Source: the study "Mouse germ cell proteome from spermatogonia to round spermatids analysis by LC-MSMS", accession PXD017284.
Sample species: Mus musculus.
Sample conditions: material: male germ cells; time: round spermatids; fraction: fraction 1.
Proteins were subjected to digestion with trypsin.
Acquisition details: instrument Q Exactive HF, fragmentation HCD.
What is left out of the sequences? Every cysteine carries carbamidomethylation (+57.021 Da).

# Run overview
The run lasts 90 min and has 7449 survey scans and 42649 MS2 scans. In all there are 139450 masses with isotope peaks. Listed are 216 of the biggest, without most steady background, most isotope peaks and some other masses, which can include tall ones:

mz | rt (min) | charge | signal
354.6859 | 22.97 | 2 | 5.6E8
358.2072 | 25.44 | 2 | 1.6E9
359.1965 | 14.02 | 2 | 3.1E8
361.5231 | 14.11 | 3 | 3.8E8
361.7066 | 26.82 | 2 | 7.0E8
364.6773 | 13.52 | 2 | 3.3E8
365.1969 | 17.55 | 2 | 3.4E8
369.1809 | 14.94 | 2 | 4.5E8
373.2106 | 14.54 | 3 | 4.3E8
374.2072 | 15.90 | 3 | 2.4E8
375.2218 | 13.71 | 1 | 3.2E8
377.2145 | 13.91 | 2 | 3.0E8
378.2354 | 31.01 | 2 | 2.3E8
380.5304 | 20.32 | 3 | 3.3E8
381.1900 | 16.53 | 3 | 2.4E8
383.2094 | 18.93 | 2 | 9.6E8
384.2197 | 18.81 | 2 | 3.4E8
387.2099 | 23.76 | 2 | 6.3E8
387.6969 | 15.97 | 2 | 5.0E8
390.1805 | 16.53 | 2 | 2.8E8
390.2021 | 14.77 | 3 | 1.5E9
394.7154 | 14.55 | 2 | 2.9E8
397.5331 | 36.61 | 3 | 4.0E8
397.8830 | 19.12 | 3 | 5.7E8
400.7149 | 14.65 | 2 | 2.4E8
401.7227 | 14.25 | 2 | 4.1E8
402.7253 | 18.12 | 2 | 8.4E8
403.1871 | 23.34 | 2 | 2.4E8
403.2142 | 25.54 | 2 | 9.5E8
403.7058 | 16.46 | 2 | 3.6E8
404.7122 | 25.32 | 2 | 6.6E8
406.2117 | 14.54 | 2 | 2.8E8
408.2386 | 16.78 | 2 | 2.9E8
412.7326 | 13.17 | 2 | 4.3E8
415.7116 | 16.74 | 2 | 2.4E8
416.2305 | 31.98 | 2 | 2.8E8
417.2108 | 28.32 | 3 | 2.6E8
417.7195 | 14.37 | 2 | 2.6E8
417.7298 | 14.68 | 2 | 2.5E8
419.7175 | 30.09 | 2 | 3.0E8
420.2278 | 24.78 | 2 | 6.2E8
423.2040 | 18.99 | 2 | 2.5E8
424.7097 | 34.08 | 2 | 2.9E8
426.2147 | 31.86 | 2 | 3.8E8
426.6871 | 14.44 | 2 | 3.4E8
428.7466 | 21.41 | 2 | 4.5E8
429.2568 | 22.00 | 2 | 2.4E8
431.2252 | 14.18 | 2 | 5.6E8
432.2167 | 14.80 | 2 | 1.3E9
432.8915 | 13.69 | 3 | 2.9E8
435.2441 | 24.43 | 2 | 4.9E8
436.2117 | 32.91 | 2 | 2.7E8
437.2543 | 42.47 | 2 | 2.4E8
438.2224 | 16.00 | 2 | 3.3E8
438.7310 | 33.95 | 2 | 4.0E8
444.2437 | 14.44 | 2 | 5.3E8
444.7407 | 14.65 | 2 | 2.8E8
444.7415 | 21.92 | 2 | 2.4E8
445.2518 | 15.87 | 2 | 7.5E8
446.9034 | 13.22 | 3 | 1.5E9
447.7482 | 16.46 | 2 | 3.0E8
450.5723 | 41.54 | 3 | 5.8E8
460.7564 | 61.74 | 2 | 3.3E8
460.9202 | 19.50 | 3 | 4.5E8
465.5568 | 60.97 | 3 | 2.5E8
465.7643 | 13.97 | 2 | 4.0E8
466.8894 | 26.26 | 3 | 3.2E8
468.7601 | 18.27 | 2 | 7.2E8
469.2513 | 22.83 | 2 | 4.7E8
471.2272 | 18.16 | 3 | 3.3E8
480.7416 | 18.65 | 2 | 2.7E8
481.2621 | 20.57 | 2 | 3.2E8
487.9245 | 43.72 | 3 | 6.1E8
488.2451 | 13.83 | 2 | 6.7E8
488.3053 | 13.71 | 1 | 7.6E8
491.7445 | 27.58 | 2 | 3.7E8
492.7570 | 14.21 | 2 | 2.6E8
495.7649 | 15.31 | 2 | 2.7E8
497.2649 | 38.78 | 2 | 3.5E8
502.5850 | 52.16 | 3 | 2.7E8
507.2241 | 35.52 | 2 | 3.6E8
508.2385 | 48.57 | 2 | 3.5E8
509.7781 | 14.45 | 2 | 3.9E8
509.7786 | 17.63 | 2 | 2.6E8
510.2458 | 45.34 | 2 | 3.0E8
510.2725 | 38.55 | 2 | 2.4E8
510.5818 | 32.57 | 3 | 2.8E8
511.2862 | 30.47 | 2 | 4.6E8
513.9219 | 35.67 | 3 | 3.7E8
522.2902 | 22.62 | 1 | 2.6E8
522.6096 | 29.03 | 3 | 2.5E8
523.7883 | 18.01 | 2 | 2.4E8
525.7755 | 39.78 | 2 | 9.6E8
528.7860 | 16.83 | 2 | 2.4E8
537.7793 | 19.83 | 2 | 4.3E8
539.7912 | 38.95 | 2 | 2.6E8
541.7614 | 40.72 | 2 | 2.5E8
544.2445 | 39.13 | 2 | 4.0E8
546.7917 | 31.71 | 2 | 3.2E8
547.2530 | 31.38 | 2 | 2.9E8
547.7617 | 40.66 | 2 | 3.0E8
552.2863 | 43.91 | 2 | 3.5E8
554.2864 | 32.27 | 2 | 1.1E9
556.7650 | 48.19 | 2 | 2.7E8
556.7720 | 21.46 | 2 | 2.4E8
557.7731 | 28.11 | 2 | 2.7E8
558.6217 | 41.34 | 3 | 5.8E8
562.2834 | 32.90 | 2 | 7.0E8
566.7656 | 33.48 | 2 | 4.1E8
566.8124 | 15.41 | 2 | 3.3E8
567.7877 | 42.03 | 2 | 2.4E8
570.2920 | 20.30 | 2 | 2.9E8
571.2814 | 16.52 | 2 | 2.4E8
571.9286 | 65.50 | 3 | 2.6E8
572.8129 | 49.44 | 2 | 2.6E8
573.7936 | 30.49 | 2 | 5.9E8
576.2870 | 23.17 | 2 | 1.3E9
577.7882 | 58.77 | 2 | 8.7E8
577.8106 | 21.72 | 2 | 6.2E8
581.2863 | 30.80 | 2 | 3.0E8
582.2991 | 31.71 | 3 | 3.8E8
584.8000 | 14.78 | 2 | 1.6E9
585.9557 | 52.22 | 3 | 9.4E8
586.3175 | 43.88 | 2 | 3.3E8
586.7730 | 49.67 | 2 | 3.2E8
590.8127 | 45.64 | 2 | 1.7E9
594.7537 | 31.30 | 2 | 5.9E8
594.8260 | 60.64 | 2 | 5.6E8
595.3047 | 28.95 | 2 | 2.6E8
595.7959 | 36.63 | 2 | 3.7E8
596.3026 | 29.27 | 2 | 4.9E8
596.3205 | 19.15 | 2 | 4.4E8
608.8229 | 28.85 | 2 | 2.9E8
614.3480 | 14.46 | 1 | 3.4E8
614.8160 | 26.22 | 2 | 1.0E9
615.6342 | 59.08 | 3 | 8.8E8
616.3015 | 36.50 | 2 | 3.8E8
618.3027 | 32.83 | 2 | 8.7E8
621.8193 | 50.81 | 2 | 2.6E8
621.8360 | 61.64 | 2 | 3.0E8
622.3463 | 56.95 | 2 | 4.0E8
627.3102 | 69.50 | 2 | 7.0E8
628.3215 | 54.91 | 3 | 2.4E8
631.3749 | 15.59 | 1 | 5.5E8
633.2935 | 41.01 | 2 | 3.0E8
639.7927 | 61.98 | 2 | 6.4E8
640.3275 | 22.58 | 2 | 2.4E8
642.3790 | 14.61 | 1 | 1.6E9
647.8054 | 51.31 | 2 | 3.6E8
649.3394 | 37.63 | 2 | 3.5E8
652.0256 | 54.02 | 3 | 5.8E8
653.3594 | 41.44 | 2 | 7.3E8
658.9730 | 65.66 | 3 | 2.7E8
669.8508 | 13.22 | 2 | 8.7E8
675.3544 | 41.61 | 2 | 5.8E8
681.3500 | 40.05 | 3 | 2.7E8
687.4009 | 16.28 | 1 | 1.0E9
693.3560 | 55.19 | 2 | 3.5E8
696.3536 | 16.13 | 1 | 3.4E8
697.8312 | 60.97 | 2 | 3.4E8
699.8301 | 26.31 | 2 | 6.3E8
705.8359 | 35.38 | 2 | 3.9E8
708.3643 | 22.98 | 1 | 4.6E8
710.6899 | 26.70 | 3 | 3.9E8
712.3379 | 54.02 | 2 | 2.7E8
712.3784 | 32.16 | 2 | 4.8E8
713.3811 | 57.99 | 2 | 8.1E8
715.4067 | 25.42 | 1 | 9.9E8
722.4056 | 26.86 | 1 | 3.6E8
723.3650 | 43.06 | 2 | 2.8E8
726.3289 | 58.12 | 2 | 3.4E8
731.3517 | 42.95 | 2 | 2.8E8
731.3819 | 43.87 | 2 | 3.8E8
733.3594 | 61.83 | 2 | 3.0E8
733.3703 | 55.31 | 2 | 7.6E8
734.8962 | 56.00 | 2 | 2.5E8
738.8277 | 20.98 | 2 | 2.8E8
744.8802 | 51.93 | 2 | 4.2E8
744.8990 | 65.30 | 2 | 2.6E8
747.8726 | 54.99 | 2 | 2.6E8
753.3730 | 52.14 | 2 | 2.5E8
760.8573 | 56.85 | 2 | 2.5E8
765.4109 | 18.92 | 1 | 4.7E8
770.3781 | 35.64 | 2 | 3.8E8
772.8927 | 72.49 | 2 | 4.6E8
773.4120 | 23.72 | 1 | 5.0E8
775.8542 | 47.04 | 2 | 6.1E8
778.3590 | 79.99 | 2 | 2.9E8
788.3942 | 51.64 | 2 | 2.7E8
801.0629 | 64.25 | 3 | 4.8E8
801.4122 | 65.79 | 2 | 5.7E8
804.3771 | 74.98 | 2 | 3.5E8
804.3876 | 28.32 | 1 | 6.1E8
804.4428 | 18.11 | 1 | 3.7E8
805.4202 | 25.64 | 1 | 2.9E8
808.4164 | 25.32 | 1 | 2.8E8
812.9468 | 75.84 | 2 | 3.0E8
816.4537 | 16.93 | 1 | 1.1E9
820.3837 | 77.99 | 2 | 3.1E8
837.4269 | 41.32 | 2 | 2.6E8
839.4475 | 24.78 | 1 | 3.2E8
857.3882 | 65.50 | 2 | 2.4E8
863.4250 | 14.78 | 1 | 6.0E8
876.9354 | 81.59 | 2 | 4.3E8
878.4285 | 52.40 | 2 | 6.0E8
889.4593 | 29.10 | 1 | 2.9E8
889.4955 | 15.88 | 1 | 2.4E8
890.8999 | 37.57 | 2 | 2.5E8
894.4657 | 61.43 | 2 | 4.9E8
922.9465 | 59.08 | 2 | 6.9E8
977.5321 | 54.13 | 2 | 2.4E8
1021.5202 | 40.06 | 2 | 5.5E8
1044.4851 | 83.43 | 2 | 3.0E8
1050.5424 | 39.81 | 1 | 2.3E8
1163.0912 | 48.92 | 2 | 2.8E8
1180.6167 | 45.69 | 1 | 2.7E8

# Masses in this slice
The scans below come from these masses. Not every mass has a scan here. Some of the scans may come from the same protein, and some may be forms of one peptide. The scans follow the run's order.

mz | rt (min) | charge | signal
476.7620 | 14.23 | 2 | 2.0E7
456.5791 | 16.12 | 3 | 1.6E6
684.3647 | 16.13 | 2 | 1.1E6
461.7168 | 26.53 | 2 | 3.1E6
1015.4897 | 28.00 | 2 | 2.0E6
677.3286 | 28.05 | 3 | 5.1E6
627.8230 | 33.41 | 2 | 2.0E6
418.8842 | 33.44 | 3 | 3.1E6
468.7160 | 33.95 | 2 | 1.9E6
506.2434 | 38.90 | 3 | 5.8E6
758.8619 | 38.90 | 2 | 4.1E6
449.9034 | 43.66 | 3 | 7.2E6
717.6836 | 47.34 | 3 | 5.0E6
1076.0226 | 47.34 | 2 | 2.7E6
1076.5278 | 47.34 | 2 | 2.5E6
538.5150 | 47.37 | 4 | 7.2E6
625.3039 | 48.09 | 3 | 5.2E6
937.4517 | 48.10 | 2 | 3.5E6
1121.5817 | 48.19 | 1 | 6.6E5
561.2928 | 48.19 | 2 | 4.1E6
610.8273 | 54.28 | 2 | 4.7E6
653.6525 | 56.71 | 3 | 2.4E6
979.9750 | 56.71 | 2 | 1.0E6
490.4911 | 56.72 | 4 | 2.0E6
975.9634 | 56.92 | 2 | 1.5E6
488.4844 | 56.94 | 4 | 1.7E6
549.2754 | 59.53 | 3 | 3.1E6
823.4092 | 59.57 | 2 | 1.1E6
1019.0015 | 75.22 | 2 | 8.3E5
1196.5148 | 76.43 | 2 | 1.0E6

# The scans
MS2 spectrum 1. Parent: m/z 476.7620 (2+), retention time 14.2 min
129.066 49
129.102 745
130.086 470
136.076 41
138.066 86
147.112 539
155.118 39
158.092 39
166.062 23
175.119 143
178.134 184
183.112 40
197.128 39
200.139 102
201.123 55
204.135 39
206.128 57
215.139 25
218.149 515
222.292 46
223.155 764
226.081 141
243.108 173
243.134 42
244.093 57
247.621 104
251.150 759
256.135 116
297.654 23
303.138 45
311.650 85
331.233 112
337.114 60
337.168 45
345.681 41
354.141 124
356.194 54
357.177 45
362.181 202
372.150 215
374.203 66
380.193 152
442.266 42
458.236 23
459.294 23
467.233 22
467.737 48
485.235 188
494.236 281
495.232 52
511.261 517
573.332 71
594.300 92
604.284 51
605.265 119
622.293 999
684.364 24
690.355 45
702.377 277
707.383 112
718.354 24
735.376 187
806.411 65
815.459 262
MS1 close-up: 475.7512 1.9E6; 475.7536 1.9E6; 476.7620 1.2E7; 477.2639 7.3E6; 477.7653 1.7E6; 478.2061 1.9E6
Match: HLENQIAK (99%)
From: RB1-inducible coiled-coil protein 1 (Rb1cc1, Q9ESK9)
Assignments:
147.112 → y1 +K
218.149 → y2 +A
331.233 → y3 +I
459.294 → y4 +Q
573.332 → y5 +N
702.377 → y6 +E
815.459 → y7 +L
251.150 → b2 +HL
380.193 → b3 +E
494.236 → b4 +N
247.621 → b4 2+
622.293 → b5 +Q
311.650 → b5 2+
735.376 → b6 +I
806.411 → b7 +A
129.102 → y1-H2O
130.086 → y1-NH3
200.139 → y2-H2O
201.123 → y2-NH3
442.266 → y4-NH3
684.364 → y6-H2O
362.181 → b3-H2O
604.284 → b5-H2O
605.265 → b5-NH3
303.138 → b5-NH3 2+
718.354 → b6-NH3
223.155 → a2
594.300 → a5
707.383 → a6
215.139 → internal LE-CO
226.081 → internal EN-H2O
243.108 → internal NQ
243.134 → internal LE
244.093 → internal EN
354.141 → internal ENQ-H2O
356.194 → internal NQI
357.177 → internal LEN
372.150 → internal ENQ
485.235 → internal LENQ

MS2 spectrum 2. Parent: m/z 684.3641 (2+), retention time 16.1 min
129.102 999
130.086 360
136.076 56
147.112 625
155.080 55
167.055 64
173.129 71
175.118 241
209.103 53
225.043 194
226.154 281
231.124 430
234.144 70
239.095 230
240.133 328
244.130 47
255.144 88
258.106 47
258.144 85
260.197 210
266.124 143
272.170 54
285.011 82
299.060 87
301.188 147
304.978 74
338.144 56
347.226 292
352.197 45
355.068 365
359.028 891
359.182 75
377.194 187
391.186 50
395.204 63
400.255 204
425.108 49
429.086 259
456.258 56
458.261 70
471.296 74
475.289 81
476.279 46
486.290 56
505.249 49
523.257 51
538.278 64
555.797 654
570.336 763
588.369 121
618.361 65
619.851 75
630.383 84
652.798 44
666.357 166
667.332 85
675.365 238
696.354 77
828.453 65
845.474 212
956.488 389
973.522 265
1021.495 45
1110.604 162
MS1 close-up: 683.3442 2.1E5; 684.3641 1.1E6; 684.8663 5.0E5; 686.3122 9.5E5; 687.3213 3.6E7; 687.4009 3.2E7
Match: EKHQQELQSLK (99%)
From: RB1-inducible coiled-coil protein 1 (Rb1cc1, Q9ESK9)
Assignments:
147.112 → y1 +K
260.197 → y2 +L
347.226 → y3 +S
475.289 → y4 +Q
588.369 → y5 +L
845.474 → y7 +QE
973.522 → y8 +Q
1110.604 → y9 +H
555.797 → y9 2+
619.851 → y10 2+ +K
258.144 → b2 +EK
395.204 → b3 +H
523.257 → b4 +Q
1021.495 → b8
129.102 → y1-H2O
130.086 → y1-NH3
458.261 → y4-NH3
828.453 → y7-NH3
956.488 → y8-NH3
240.133 → b2-H2O
377.194 → b3-H2O
505.249 → b4-H2O
675.365 → precursor-H2O 2+

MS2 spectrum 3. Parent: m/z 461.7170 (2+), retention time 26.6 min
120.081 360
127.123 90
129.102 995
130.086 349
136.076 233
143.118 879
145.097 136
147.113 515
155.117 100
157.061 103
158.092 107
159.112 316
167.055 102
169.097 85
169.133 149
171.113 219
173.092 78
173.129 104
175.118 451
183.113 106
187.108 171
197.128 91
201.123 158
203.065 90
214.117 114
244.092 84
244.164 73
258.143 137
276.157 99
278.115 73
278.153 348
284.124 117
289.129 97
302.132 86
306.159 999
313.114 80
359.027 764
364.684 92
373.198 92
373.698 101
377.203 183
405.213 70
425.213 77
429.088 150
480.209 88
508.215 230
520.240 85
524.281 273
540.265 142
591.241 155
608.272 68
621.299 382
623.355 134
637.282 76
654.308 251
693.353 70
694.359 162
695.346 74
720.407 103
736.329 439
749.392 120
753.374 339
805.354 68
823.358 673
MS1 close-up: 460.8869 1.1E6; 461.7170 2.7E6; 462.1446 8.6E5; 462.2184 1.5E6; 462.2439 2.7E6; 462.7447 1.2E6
Match: VSDLSDMR (99%)
From: RB1-inducible coiled-coil protein 1 (Rb1cc1, Q9ESK9)
Assignments:
175.118 → y1 +R
306.159 → y2 +M
508.215 → y4 +SD
621.299 → y5 +L
736.329 → y6 +D
823.358 → y7 +S
187.108 → b2 +VS
302.132 → b3 +D
158.092 → y1-NH3
289.129 → y2-NH3
805.354 → y7-H2O
169.097 → b2-H2O
284.124 → b3-H2O
159.112 → a2

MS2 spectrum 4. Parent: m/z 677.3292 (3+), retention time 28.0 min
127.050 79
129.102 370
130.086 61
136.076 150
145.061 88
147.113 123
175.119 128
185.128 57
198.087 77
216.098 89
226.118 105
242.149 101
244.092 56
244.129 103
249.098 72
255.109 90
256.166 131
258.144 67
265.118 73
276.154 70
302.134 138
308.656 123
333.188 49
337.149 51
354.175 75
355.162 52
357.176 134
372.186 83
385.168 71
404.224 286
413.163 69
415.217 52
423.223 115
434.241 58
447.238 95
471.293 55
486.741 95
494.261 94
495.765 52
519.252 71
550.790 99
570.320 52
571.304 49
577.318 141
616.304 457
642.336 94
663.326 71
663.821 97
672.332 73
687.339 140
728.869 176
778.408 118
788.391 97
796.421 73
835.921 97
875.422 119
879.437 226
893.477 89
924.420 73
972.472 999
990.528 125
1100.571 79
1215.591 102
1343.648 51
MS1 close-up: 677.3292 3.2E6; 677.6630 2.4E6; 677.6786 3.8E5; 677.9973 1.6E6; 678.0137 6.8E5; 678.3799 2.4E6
Match: GSQSDVLQDKPSTAPDAASR (99%)
From: G2 and S phase-expressed protein 1 (Gtse1, Q8R080)
Assignments:
175.119 → y1 +R
333.188 → y3 +AS
404.224 → y4 +A
519.252 → y5 +D
616.304 → y6 +P
308.656 → y6 2+
788.391 → y8 +TA
875.422 → y9 +S
972.472 → y10 +P
486.741 → y10 2+
1100.571 → y11 +K
550.790 → y11 2+
1215.591 → y12 +D
728.869 → y14 2+ +LQ
778.408 → y15 2+ +V
835.921 → y16 2+ +D
879.437 → y17 2+ +S
145.061 → b2 +GS
1343.648 → b13
672.332 → b13 2+
127.050 → b2-H2O
255.109 → b3-H2O
663.326 → b13-H2O 2+
198.087 → internal SQ-H2O
216.098 → internal SQ
242.149 → internal LQ
244.092 → internal QD
244.129 → internal DK
302.134 → internal SDV
355.162 → internal APDA
357.176 → internal LQD
372.186 → internal QDK
415.217 → internal SDVL

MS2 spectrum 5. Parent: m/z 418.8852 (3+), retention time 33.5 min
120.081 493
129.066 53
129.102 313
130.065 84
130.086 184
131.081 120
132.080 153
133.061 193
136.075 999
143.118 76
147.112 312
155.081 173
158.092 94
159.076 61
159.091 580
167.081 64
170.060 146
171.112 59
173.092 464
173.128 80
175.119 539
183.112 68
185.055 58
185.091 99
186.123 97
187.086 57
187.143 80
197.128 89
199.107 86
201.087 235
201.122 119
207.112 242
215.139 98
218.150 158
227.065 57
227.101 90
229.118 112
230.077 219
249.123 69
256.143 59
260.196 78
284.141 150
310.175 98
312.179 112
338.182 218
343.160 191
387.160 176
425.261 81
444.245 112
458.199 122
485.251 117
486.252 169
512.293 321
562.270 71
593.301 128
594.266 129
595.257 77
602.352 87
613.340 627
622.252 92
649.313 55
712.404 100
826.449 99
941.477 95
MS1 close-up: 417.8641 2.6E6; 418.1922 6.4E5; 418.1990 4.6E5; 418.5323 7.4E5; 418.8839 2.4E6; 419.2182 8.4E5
Match: AELDNVTSLHR (99%)
From: RB1-inducible coiled-coil protein 1 (Rb1cc1, Q9ESK9)
Assignments:
175.119 → y1 +R
312.179 → y2 +H
425.261 → y3 +L
512.293 → y4 +S
613.340 → y5 +T
712.404 → y6 +V
826.449 → y7 +N
941.477 → y8 +D
201.087 → b2 +AE
158.092 → y1-NH3
173.092 → a2
338.182 → internal SLH
343.160 → internal LDN

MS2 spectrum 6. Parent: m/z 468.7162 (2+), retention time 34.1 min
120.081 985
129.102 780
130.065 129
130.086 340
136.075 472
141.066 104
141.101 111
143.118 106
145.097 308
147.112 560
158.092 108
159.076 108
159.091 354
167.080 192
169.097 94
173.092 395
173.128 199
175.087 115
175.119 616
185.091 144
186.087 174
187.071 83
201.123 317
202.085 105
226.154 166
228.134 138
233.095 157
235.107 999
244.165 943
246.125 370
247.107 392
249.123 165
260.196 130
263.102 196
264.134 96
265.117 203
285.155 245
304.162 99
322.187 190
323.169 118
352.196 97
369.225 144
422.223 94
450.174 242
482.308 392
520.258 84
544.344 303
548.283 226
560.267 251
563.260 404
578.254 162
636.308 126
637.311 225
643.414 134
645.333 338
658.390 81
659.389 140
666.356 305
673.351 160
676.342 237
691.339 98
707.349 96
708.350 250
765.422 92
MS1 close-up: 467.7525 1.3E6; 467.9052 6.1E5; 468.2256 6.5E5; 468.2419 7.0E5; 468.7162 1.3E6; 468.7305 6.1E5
Match: EMILCDR (90%)
From: RB1-inducible coiled-coil protein 1 (Rb1cc1, Q9ESK9)
Assignments:
175.119 → y1 +R
450.174 → y3 +CD
563.260 → y4 +L
676.342 → y5 +I
158.092 → y1-NH3
233.095 → a2

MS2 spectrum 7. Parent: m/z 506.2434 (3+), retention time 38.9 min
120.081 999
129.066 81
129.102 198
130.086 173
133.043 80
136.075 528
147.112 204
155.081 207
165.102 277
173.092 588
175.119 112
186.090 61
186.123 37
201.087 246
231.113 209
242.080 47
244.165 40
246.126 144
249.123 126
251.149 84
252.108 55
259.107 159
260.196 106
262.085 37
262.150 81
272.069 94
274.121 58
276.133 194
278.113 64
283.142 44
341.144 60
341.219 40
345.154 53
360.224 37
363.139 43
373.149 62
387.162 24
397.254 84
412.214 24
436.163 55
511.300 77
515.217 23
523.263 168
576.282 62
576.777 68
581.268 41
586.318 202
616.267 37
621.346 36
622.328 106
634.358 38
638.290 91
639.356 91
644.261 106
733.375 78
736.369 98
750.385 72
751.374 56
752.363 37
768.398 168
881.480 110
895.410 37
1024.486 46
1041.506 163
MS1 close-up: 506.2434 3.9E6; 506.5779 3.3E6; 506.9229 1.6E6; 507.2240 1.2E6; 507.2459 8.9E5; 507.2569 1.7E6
Match: AEFQCLEQNHLK (99%)
From: RB1-inducible coiled-coil protein 1 (Rb1cc1, Q9ESK9)
Assignments:
147.112 → y1 +K
260.196 → y2 +L
397.254 → y3 +H
511.300 → y4 +N
639.356 → y5 +Q
768.398 → y6 +E
881.480 → y7 +L
1041.506 → y8 +C
201.087 → b2 +AE
129.102 → y1-H2O
130.086 → y1-NH3
622.328 → y5-NH3
750.385 → y6-H2O
751.374 → y6-NH3
1024.486 → y8-NH3
576.282 → y9-H2O 2+
576.777 → y9-NH3 2+
173.092 → a2
246.126 → internal CL-CO
251.149 → internal HL
252.108 → internal NH
274.121 → internal CL
276.133 → internal FQ
436.163 → internal FQC
120.081 → Imm-F
133.043 → Imm-C(cam)

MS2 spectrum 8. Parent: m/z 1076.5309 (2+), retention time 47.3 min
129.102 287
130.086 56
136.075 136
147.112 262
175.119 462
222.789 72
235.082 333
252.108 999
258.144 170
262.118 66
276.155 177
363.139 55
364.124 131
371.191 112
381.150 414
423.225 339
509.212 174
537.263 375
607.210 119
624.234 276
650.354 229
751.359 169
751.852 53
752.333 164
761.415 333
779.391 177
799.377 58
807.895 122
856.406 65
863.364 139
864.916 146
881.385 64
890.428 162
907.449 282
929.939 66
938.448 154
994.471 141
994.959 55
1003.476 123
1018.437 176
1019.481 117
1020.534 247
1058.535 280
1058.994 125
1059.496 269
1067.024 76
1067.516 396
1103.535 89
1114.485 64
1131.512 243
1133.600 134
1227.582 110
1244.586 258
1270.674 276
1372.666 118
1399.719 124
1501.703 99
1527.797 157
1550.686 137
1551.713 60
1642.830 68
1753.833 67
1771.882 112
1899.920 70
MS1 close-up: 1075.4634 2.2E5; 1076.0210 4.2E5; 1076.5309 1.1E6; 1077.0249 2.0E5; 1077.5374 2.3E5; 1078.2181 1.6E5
Match: NHEQDKEHLIQELNFEK as its M+1 isotope (90%)
From: RB1-inducible coiled-coil protein 1 (Rb1cc1, Q9ESK9)
Assignments:
147.112 → y1 +K
276.155 → y2 +E
423.225 → y3 +F
537.263 → y4 +N
650.354 → y5 +L
779.391 → y6 +E
907.449 → y7 +Q
1020.534 → y8 +I
1133.600 → y9 +L
1270.674 → y10 +H
1399.719 → y11 +E
1527.797 → y12 +K
1642.830 → y13 +D
1899.920 → y15 +EQ
252.108 → b2 +NH
381.150 → b3 +E
509.212 → b4 +Q
624.234 → b5 +D
752.333 → b6 +K
881.385 → b7 +E
1018.437 → b8 +H
1131.512 → b9 +L
1244.586 → b10 +I
1372.666 → b11 +Q
1501.703 → b12 +E
751.359 → b12 2+
807.895 → b13 2+ +L
864.916 → b14 2+ +N
938.448 → b15 2+ +F
129.102 → y1-H2O
130.086 → y1-NH3
258.144 → y2-H2O
890.428 → y7-NH3
235.082 → b2-NH3
363.139 → b3-H2O
364.124 → b3-NH3
607.210 → b5-NH3
863.364 → b7-H2O
1114.485 → b9-NH3
1227.582 → b10-NH3
799.377 → b13-NH3 2+
856.406 → b14-NH3 2+
929.939 → b15-NH3 2+
994.471 → b16-NH3 2+
1067.024 → precursor-H2O 2+
1067.516 → precursor-NH3 2+
262.118 → internal NF
371.191 → internal IQE

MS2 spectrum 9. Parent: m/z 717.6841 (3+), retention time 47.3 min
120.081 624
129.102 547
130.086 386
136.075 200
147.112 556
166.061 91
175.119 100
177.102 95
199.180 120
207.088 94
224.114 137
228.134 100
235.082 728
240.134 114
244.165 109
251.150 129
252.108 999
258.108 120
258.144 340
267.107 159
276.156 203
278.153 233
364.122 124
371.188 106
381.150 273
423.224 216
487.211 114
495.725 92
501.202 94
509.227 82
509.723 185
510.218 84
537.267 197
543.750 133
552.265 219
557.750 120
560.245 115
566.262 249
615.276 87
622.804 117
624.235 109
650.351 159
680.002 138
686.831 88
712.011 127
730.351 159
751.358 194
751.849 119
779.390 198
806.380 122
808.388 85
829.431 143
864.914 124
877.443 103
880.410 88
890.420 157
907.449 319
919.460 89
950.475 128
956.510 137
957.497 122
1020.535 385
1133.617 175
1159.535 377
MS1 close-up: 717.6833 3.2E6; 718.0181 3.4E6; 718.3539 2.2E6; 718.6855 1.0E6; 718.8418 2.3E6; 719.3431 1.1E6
Match: NHEQDKEHLIQELNFEK (99%)
From: RB1-inducible coiled-coil protein 1 (Rb1cc1, Q9ESK9)
Assignments:
147.112 → y1 +K
276.156 → y2 +E
423.224 → y3 +F
537.267 → y4 +N
650.351 → y5 +L
779.390 → y6 +E
907.449 → y7 +Q
1020.535 → y8 +I
1133.617 → y9 +L
950.475 → y15 2+
252.108 → b2 +NH
381.150 → b3 +E
624.235 → b5 +QD
509.723 → b8 2+ +KEH
566.262 → b9 2+ +L
622.804 → b10 2+ +I
686.831 → b11 2+ +Q
751.358 → b12 2+ +E
864.914 → b14 2+ +LN
129.102 → y1-H2O
130.086 → y1-NH3
258.144 → y2-H2O
890.420 → y7-NH3
877.443 → y14-NH3 2+
235.082 → b2-NH3
364.122 → b3-NH3
501.202 → b8-NH3 2+
557.750 → b9-NH3 2+
224.114 → a2
712.011 → precursor-NH3 3+
228.134 → internal LN
251.150 → internal HL
258.108 → internal EQ
267.107 → internal HE
120.081 → Imm-F

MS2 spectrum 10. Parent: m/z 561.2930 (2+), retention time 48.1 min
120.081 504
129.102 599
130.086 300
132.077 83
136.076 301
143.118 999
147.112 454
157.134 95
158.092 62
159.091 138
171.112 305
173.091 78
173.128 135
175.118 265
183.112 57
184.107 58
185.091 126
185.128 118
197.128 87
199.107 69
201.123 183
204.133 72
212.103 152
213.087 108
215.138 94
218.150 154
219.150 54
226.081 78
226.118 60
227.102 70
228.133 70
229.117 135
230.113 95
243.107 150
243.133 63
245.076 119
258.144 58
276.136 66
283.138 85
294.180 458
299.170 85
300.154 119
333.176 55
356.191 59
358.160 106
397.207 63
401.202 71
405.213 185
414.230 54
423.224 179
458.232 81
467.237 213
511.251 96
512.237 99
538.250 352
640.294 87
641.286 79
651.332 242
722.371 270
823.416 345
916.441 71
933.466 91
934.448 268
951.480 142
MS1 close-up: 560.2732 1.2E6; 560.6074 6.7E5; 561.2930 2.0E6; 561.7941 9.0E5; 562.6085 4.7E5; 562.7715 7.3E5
Match: AVQTALDEFK (99%)
From: RB1-inducible coiled-coil protein 1 (Rb1cc1, Q9ESK9)
Assignments:
147.112 → y1 +K
294.180 → y2 +F
423.224 → y3 +E
538.250 → y4 +D
651.332 → y5 +L
722.371 → y6 +A
823.416 → y7 +T
951.480 → y8 +Q
171.112 → b2 +AV
299.170 → b3 +Q
129.102 → y1-H2O
130.086 → y1-NH3
405.213 → y3-H2O
933.466 → y8-H2O
934.448 → y8-NH3
467.237 → y8-H2O 2+
143.118 → a2
157.134 → internal AL-CO
173.091 → internal TA
185.128 → internal AL
201.123 → internal LD-CO
212.103 → internal QT-H2O
228.133 → internal VQ
229.117 → internal LD
230.113 → internal QT
245.076 → internal DE
300.154 → internal ALD
358.160 → internal LDE
401.202 → internal TALD
414.230 → internal QTAL
120.081 → Imm-F

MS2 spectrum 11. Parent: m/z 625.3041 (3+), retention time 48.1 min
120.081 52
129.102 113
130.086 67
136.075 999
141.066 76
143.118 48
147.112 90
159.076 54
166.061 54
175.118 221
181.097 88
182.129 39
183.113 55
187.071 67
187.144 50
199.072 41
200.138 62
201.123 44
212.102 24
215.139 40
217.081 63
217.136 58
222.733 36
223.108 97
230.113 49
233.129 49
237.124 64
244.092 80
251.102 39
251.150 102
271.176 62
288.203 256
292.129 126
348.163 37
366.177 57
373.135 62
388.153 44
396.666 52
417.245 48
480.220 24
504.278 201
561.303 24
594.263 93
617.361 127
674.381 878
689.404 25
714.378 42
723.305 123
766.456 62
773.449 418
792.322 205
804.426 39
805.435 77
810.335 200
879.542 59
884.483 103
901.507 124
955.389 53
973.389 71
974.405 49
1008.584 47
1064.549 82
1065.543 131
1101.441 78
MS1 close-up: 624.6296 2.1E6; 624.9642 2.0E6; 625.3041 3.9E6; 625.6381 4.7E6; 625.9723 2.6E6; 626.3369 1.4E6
Match: IHDNNESYQVGLSELR (99%)
From: RB1-inducible coiled-coil protein 1 (Rb1cc1, Q9ESK9)
Assignments:
175.118 → y1 +R
288.203 → y2 +L
417.245 → y3 +E
504.278 → y4 +S
617.361 → y5 +L
674.381 → y6 +G
773.449 → y7 +V
901.507 → y8 +Q
251.150 → b2 +IH
366.177 → b3 +D
480.220 → b4 +N
594.263 → b5 +N
723.305 → b6 +E
810.335 → b7 +S
271.176 → y2-NH3
884.483 → y8-NH3
348.163 → b3-H2O
792.322 → b7-H2O
396.666 → b7-H2O 2+
955.389 → b8-H2O
183.113 → internal LS-H2O
199.072 → internal ES-H2O
201.123 → internal LS
217.081 → internal ES
223.108 → internal SY-CO
244.092 → internal NE
251.102 → internal SY
292.129 → internal YQ
136.075 → Imm-Y

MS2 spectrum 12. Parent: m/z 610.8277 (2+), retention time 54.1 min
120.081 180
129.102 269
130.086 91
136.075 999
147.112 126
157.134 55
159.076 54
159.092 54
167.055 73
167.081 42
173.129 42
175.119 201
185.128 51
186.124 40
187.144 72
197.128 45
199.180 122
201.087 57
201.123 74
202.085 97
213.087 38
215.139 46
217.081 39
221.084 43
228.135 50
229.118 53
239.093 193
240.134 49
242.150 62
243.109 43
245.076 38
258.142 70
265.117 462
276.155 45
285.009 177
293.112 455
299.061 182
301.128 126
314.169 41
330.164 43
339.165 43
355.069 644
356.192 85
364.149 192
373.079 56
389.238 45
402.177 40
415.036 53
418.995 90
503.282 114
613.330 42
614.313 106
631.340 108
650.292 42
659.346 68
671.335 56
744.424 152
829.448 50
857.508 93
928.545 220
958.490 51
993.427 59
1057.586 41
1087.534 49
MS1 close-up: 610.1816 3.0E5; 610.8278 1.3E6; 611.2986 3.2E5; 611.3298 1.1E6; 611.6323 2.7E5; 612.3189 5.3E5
Match: YEALIQNLEK (99%)
From: RB1-inducible coiled-coil protein 1 (Rb1cc1, Q9ESK9)
Assignments:
147.112 → y1 +K
276.155 → y2 +E
389.238 → y3 +L
503.282 → y4 +N
631.340 → y5 +Q
744.424 → y6 +I
857.508 → y7 +L
928.545 → y8 +A
1057.586 → y9 +E
293.112 → b2 +YE
364.149 → b3 +A
129.102 → y1-H2O
130.086 → y1-NH3
258.142 → y2-H2O
613.330 → y5-H2O
614.313 → y5-NH3
265.117 → a2
157.134 → internal AL-CO
185.128 → internal AL
201.087 → internal EA
228.135 → internal NL
242.150 → internal IQ
243.109 → internal QN
314.169 → internal EAL
356.192 → internal IQN
136.075 → Imm-Y

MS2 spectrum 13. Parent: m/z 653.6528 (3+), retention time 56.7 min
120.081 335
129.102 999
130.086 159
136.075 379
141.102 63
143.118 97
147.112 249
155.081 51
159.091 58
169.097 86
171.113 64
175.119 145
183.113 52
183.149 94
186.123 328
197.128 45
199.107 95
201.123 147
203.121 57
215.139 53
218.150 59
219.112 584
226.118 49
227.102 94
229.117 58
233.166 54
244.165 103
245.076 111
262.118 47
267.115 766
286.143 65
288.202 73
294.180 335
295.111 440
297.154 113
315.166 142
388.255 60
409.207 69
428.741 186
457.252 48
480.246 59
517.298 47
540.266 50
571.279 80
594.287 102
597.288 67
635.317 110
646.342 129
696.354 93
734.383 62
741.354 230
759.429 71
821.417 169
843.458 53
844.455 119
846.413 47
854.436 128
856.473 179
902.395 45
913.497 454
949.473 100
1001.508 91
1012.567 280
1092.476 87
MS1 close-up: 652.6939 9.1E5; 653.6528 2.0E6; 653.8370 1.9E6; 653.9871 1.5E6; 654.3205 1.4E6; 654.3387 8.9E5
Match: GKEVEDGDKFIFNADFK (99%)
From: Cullin-4A (Cul4a, Q3TCH7)
Assignments:
147.112 → y1 +K
294.180 → y2 +F
409.207 → y3 +D
480.246 → y4 +A
594.287 → y5 +N
741.354 → y6 +F
854.436 → y7 +I
1001.508 → y8 +F
186.123 → b2 +GK
315.166 → b3 +E
129.102 → y1-H2O
130.086 → y1-NH3
169.097 → b2-NH3
297.154 → b3-H2O
199.107 → b4-NH3 2+
120.081 → Imm-F
Another precursor seems to contribute: EDIQSVMTEVR, charge 2, m/z 653.82; its peaks: y1 175.119, b2 245.076, y5 635.317, y6 734.383, y7 821.417, y8 949.473

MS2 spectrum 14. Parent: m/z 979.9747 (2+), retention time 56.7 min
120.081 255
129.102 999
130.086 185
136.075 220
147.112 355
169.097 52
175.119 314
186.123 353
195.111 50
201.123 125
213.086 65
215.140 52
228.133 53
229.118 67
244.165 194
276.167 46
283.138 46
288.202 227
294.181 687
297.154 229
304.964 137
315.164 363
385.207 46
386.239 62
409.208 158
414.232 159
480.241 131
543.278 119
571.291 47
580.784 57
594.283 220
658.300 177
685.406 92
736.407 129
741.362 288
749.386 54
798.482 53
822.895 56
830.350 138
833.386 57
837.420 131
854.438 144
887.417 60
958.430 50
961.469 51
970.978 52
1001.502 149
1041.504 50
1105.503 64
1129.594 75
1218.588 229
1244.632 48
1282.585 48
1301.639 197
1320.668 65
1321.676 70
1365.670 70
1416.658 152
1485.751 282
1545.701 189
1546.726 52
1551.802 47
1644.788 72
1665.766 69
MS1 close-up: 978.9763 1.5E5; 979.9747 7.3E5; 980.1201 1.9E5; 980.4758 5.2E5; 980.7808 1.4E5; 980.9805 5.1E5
The same neutral mass as scan 13, in a different charge state and at about the same time. Recurring here: that scan's y1, y2, y3, y4, y5, y6, y7 and y8.
Match: GKEVEDGDKFIFNADFK (99%)
From: Cullin-4A (Cul4a, Q3TCH7)
Assignments:
147.112 → y1 +K
294.181 → y2 +F
409.208 → y3 +D
480.241 → y4 +A
594.283 → y5 +N
741.362 → y6 +F
854.438 → y7 +I
1001.502 → y8 +F
1129.594 → y9 +K
1244.632 → y10 +D
1301.639 → y11 +G
1416.658 → y12 +D
1545.701 → y13 +E
1644.788 → y14 +V
822.895 → y14 2+
887.417 → y15 2+ +E
186.123 → b2 +GK
315.164 → b3 +E
414.232 → b4 +V
543.278 → b5 +E
658.300 → b6 +D
830.350 → b8 +GD
958.430 → b9 +K
1105.503 → b10 +F
1218.588 → b11 +I
1365.670 → b12 +F
1665.766 → b15 +NAD
833.386 → b15 2+
129.102 → y1-H2O
130.086 → y1-NH3
276.167 → y2-H2O
837.420 → y7-NH3
169.097 → b2-NH3
297.154 → b3-H2O
386.239 → a4
970.978 → precursor-H2O 2+
201.123 → internal EV-CO
229.118 → internal EV
120.081 → Imm-F

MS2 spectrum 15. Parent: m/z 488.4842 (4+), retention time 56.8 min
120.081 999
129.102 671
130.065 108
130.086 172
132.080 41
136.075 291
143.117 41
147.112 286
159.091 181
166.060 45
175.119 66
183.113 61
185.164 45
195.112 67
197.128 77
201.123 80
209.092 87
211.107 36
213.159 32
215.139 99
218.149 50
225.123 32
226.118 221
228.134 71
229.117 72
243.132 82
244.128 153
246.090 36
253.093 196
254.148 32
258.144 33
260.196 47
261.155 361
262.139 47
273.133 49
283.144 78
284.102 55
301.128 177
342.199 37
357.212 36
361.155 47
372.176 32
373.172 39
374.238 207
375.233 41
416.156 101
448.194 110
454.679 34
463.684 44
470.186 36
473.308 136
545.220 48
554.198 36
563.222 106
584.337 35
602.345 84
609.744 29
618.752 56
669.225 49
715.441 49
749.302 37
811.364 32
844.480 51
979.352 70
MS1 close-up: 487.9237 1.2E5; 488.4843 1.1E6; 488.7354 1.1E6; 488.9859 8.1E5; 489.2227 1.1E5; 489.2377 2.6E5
Match: FYHDWN[+0.9840]DKEIEVLNK (95%)
From: Obg-like ATPase 1 (Ola1, Q9CZ30)
Assignments:
147.112 → y1 +K
261.155 → y2 +N
374.238 → y3 +L
473.308 → y4 +V
602.345 → y5 +E
715.441 → y6 +I
844.480 → y7 +E
448.194 → b3 +FYH
563.222 → b4 +D
749.302 → b5 +W
979.352 → b7 +N[+0.9840]D
618.752 → b9 2+ +KE
129.102 → y1-H2O
130.086 → y1-NH3
244.128 → y2-NH3
357.212 → y3-NH3
584.337 → y5-H2O
545.220 → b4-H2O
609.744 → b9-H2O 2+
283.144 → a2
185.164 → internal VL-CO
201.123 → internal EV-CO
211.107 → internal EV-H2O
213.159 → internal VL
215.139 → internal EI-CO
225.123 → internal EI-H2O
228.134 → internal LN
229.117 → internal EV
243.132 → internal EI
253.093 → internal HD
258.144 → internal KE
273.133 → internal YH-CO
301.128 → internal YH
342.199 → internal IEV
372.176 → internal EIE
373.172 → internal DKE
416.156 → internal YHD
554.198 → internal HDWN[+0.9840]
120.081 → Imm-F
136.075 → Imm-Y
159.091 → Imm-W

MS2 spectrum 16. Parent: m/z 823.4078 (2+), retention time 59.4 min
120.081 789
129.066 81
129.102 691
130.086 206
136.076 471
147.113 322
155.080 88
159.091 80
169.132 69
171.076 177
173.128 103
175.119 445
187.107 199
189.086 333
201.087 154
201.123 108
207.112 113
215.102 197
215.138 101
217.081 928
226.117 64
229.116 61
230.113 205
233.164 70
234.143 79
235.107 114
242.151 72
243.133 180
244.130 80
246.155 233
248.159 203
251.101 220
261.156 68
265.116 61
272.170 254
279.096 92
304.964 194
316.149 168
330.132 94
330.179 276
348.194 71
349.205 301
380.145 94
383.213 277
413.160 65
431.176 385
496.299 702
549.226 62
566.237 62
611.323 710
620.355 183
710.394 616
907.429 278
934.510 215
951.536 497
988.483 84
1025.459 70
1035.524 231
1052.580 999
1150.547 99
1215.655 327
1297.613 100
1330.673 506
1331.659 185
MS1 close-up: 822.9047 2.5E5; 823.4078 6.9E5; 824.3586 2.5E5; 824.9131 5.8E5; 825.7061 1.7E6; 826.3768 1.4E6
Match: TDVN[+0.9840]YTQLVDLHAR (99%)
From: Phospholipid hydroperoxide glutathione peroxidase GPX4 (Gpx4, O70325)
Assignments:
175.119 → y1 +R
246.155 → y2 +A
383.213 → y3 +H
496.299 → y4 +L
611.323 → y5 +D
710.394 → y6 +V
951.536 → y8 +QL
1052.580 → y9 +T
1215.655 → y10 +Y
1330.673 → y11 +N[+0.9840]
217.081 → b2 +TD
316.149 → b3 +V
431.176 → b4 +N[+0.9840]
934.510 → y8-NH3
413.160 → b4-H2O
189.086 → a2
187.107 → internal DV-CO
201.123 → internal DL-CO
215.102 → internal DV
229.116 → internal DL
230.113 → internal TQ
242.151 → internal QL
251.101 → internal N[+0.9840]Y-CO
265.116 → internal YT
279.096 → internal N[+0.9840]Y
330.132 → internal DVN[+0.9840]
380.145 → internal N[+0.9840]YT
136.076 → Imm-Y

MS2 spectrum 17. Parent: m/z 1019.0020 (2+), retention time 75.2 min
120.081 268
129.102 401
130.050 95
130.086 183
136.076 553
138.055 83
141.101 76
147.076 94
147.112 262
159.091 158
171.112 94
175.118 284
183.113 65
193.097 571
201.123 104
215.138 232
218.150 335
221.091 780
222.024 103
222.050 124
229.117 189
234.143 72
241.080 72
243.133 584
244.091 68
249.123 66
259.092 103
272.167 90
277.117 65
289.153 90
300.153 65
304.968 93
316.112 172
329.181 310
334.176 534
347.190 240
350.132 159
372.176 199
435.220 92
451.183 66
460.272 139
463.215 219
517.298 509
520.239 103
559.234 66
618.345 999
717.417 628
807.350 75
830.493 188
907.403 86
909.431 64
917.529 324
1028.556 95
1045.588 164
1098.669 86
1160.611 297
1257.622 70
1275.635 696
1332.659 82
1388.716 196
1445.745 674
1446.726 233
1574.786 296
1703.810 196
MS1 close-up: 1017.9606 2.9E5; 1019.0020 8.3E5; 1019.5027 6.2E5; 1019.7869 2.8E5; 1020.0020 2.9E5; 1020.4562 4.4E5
Match: GYLEEGLDDQSIVTGLEAK (99%)
From: Testis-expressed protein 2 (Tex2, Q6ZPJ0)
Assignments:
147.112 → y1 +K
218.150 → y2 +A
347.190 → y3 +E
460.272 → y4 +L
517.298 → y5 +G
618.345 → y6 +T
717.417 → y7 +V
830.493 → y8 +I
917.529 → y9 +S
1045.588 → y10 +Q
1160.611 → y11 +D
1275.635 → y12 +D
1388.716 → y13 +L
1445.745 → y14 +G
1574.786 → y15 +E
1703.810 → y16 +E
221.091 → b2 +GY
334.176 → b3 +L
463.215 → b4 +E
129.102 → y1-H2O
130.086 → y1-NH3
201.123 → y2-NH3
329.181 → y3-H2O
1028.556 → y10-NH3
1257.622 → y12-H2O
193.097 → a2
435.220 → a4
171.112 → internal GL
215.138 → internal LE-CO
229.117 → internal LD
241.080 → internal EE-H2O
243.133 → internal LE
244.091 → internal DQ
259.092 → internal EE
300.153 → internal EGL
316.112 → internal EEG
372.176 → internal LEE
136.076 → Imm-Y

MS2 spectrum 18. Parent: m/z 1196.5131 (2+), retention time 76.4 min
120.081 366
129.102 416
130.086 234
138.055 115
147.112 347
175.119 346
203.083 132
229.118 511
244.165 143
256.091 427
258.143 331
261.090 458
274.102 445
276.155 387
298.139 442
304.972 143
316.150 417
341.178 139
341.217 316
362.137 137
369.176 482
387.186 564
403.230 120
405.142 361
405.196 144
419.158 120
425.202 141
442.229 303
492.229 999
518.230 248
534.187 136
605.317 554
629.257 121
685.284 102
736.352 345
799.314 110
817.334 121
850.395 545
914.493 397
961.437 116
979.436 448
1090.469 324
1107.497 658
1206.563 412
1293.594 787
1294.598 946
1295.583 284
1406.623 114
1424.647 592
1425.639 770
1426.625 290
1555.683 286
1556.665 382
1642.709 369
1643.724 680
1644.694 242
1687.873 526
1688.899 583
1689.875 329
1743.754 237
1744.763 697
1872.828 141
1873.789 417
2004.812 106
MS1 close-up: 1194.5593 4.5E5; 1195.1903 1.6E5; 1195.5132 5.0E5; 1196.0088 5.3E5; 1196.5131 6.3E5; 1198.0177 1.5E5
Match: LDSAMETSMMSVQENMLSEEK as its M+2 isotope (99%)
From: RB1-inducible coiled-coil protein 1 (Rb1cc1, Q9ESK9)
Assignments:
147.112 → y1 +K
276.155 → y2 +E
405.196 → y3 +E
492.229 → y4 +S
605.317 → y5 +L
736.352 → y6 +M
850.395 → y7 +N
979.436 → y8 +E
1107.497 → y9 +Q
1206.563 → y10 +V
1293.594 → y11 +S
1424.647 → y12 +M
1555.683 → y13 +M
1642.709 → y14 +S
1743.754 → y15 +T
229.118 → b2 +LD
316.150 → b3 +S
387.186 → b4 +A
518.230 → b5 +M
129.102 → y1-H2O
130.086 → y1-NH3
258.143 → y2-H2O
1090.469 → y9-NH3
1406.623 → y12-H2O
298.139 → b3-H2O
369.176 → b4-H2O
629.257 → b6-H2O
817.334 → b8-H2O
203.083 → internal AM
256.091 → internal DSA-H2O
261.090 → internal ME
274.102 → internal DSA
362.137 → internal MET
405.142 → internal DSAM
419.158 → internal SAME
1294.598 → y11 isotope
1425.639 → y12 isotope
1643.724 → y14 isotope
1744.763 → y15 isotope

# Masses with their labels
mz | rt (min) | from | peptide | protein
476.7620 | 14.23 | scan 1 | HLENQIAK | Rb1cc1
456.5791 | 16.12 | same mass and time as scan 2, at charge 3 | EKHQQELQSLK | Rb1cc1
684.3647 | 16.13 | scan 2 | EKHQQELQSLK | Rb1cc1
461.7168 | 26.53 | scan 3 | VSDLSDMR | Rb1cc1
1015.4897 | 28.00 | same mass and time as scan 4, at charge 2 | GSQSDVLQDKPSTAPDAASR | Gtse1
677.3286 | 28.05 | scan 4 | GSQSDVLQDKPSTAPDAASR | Gtse1
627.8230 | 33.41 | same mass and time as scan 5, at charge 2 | AELDNVTSLHR | Rb1cc1
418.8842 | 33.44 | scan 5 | AELDNVTSLHR | Rb1cc1
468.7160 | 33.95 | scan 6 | EMILCDR | Rb1cc1
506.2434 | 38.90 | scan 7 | AEFQCLEQNHLK | Rb1cc1
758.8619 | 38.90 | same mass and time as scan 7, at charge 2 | AEFQCLEQNHLK | Rb1cc1
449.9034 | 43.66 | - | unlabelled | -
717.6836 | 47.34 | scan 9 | NHEQDKEHLIQELNFEK | Rb1cc1
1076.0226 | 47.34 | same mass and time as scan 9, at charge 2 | NHEQDKEHLIQELNFEK | Rb1cc1
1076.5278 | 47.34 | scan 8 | NHEQDKEHLIQELNFEK as its M+1 isotope | Rb1cc1
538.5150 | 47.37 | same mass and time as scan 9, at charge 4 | NHEQDKEHLIQELNFEK | Rb1cc1
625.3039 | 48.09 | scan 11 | IHDNNESYQVGLSELR | Rb1cc1
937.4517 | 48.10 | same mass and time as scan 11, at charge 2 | IHDNNESYQVGLSELR | Rb1cc1
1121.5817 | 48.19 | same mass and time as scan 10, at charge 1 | AVQTALDEFK | Rb1cc1
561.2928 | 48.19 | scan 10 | AVQTALDEFK | Rb1cc1
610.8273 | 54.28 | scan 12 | YEALIQNLEK | Rb1cc1
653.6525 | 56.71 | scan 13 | GKEVEDGDKFIFNADFK | Cul4a
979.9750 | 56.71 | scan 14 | GKEVEDGDKFIFNADFK | Cul4a
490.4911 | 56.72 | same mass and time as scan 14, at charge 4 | GKEVEDGDKFIFNADFK | Cul4a
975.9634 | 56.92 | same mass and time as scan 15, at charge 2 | FYHDWN[+0.9840]DKEIEVLNK | Ola1
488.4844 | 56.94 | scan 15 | FYHDWN[+0.9840]DKEIEVLNK | Ola1
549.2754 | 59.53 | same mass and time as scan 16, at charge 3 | TDVN[+0.9840]YTQLVDLHAR | Gpx4
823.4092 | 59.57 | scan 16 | TDVN[+0.9840]YTQLVDLHAR | Gpx4
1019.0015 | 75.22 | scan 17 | GYLEEGLDDQSIVTGLEAK | Tex2
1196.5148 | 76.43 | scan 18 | LDSAMETSMMSVQENMLSEEK as its M+2 isotope | Rb1cc1

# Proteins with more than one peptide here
- Scans 1, 2, 3, 5, 6, 7, 8, 9, 10, 11, 12 and 18: 11 peptides of RB1-inducible coiled-coil protein 1 (Rb1cc1, Q9ESK9). These scans cover residues 77-83, 860-870, 974-985, 1046-1053, 1107-1122, 1149-1159, 1201-1210, 1218-1234, 1237-1246, 1262-1269 and 1430-1450 of its 1588 residues.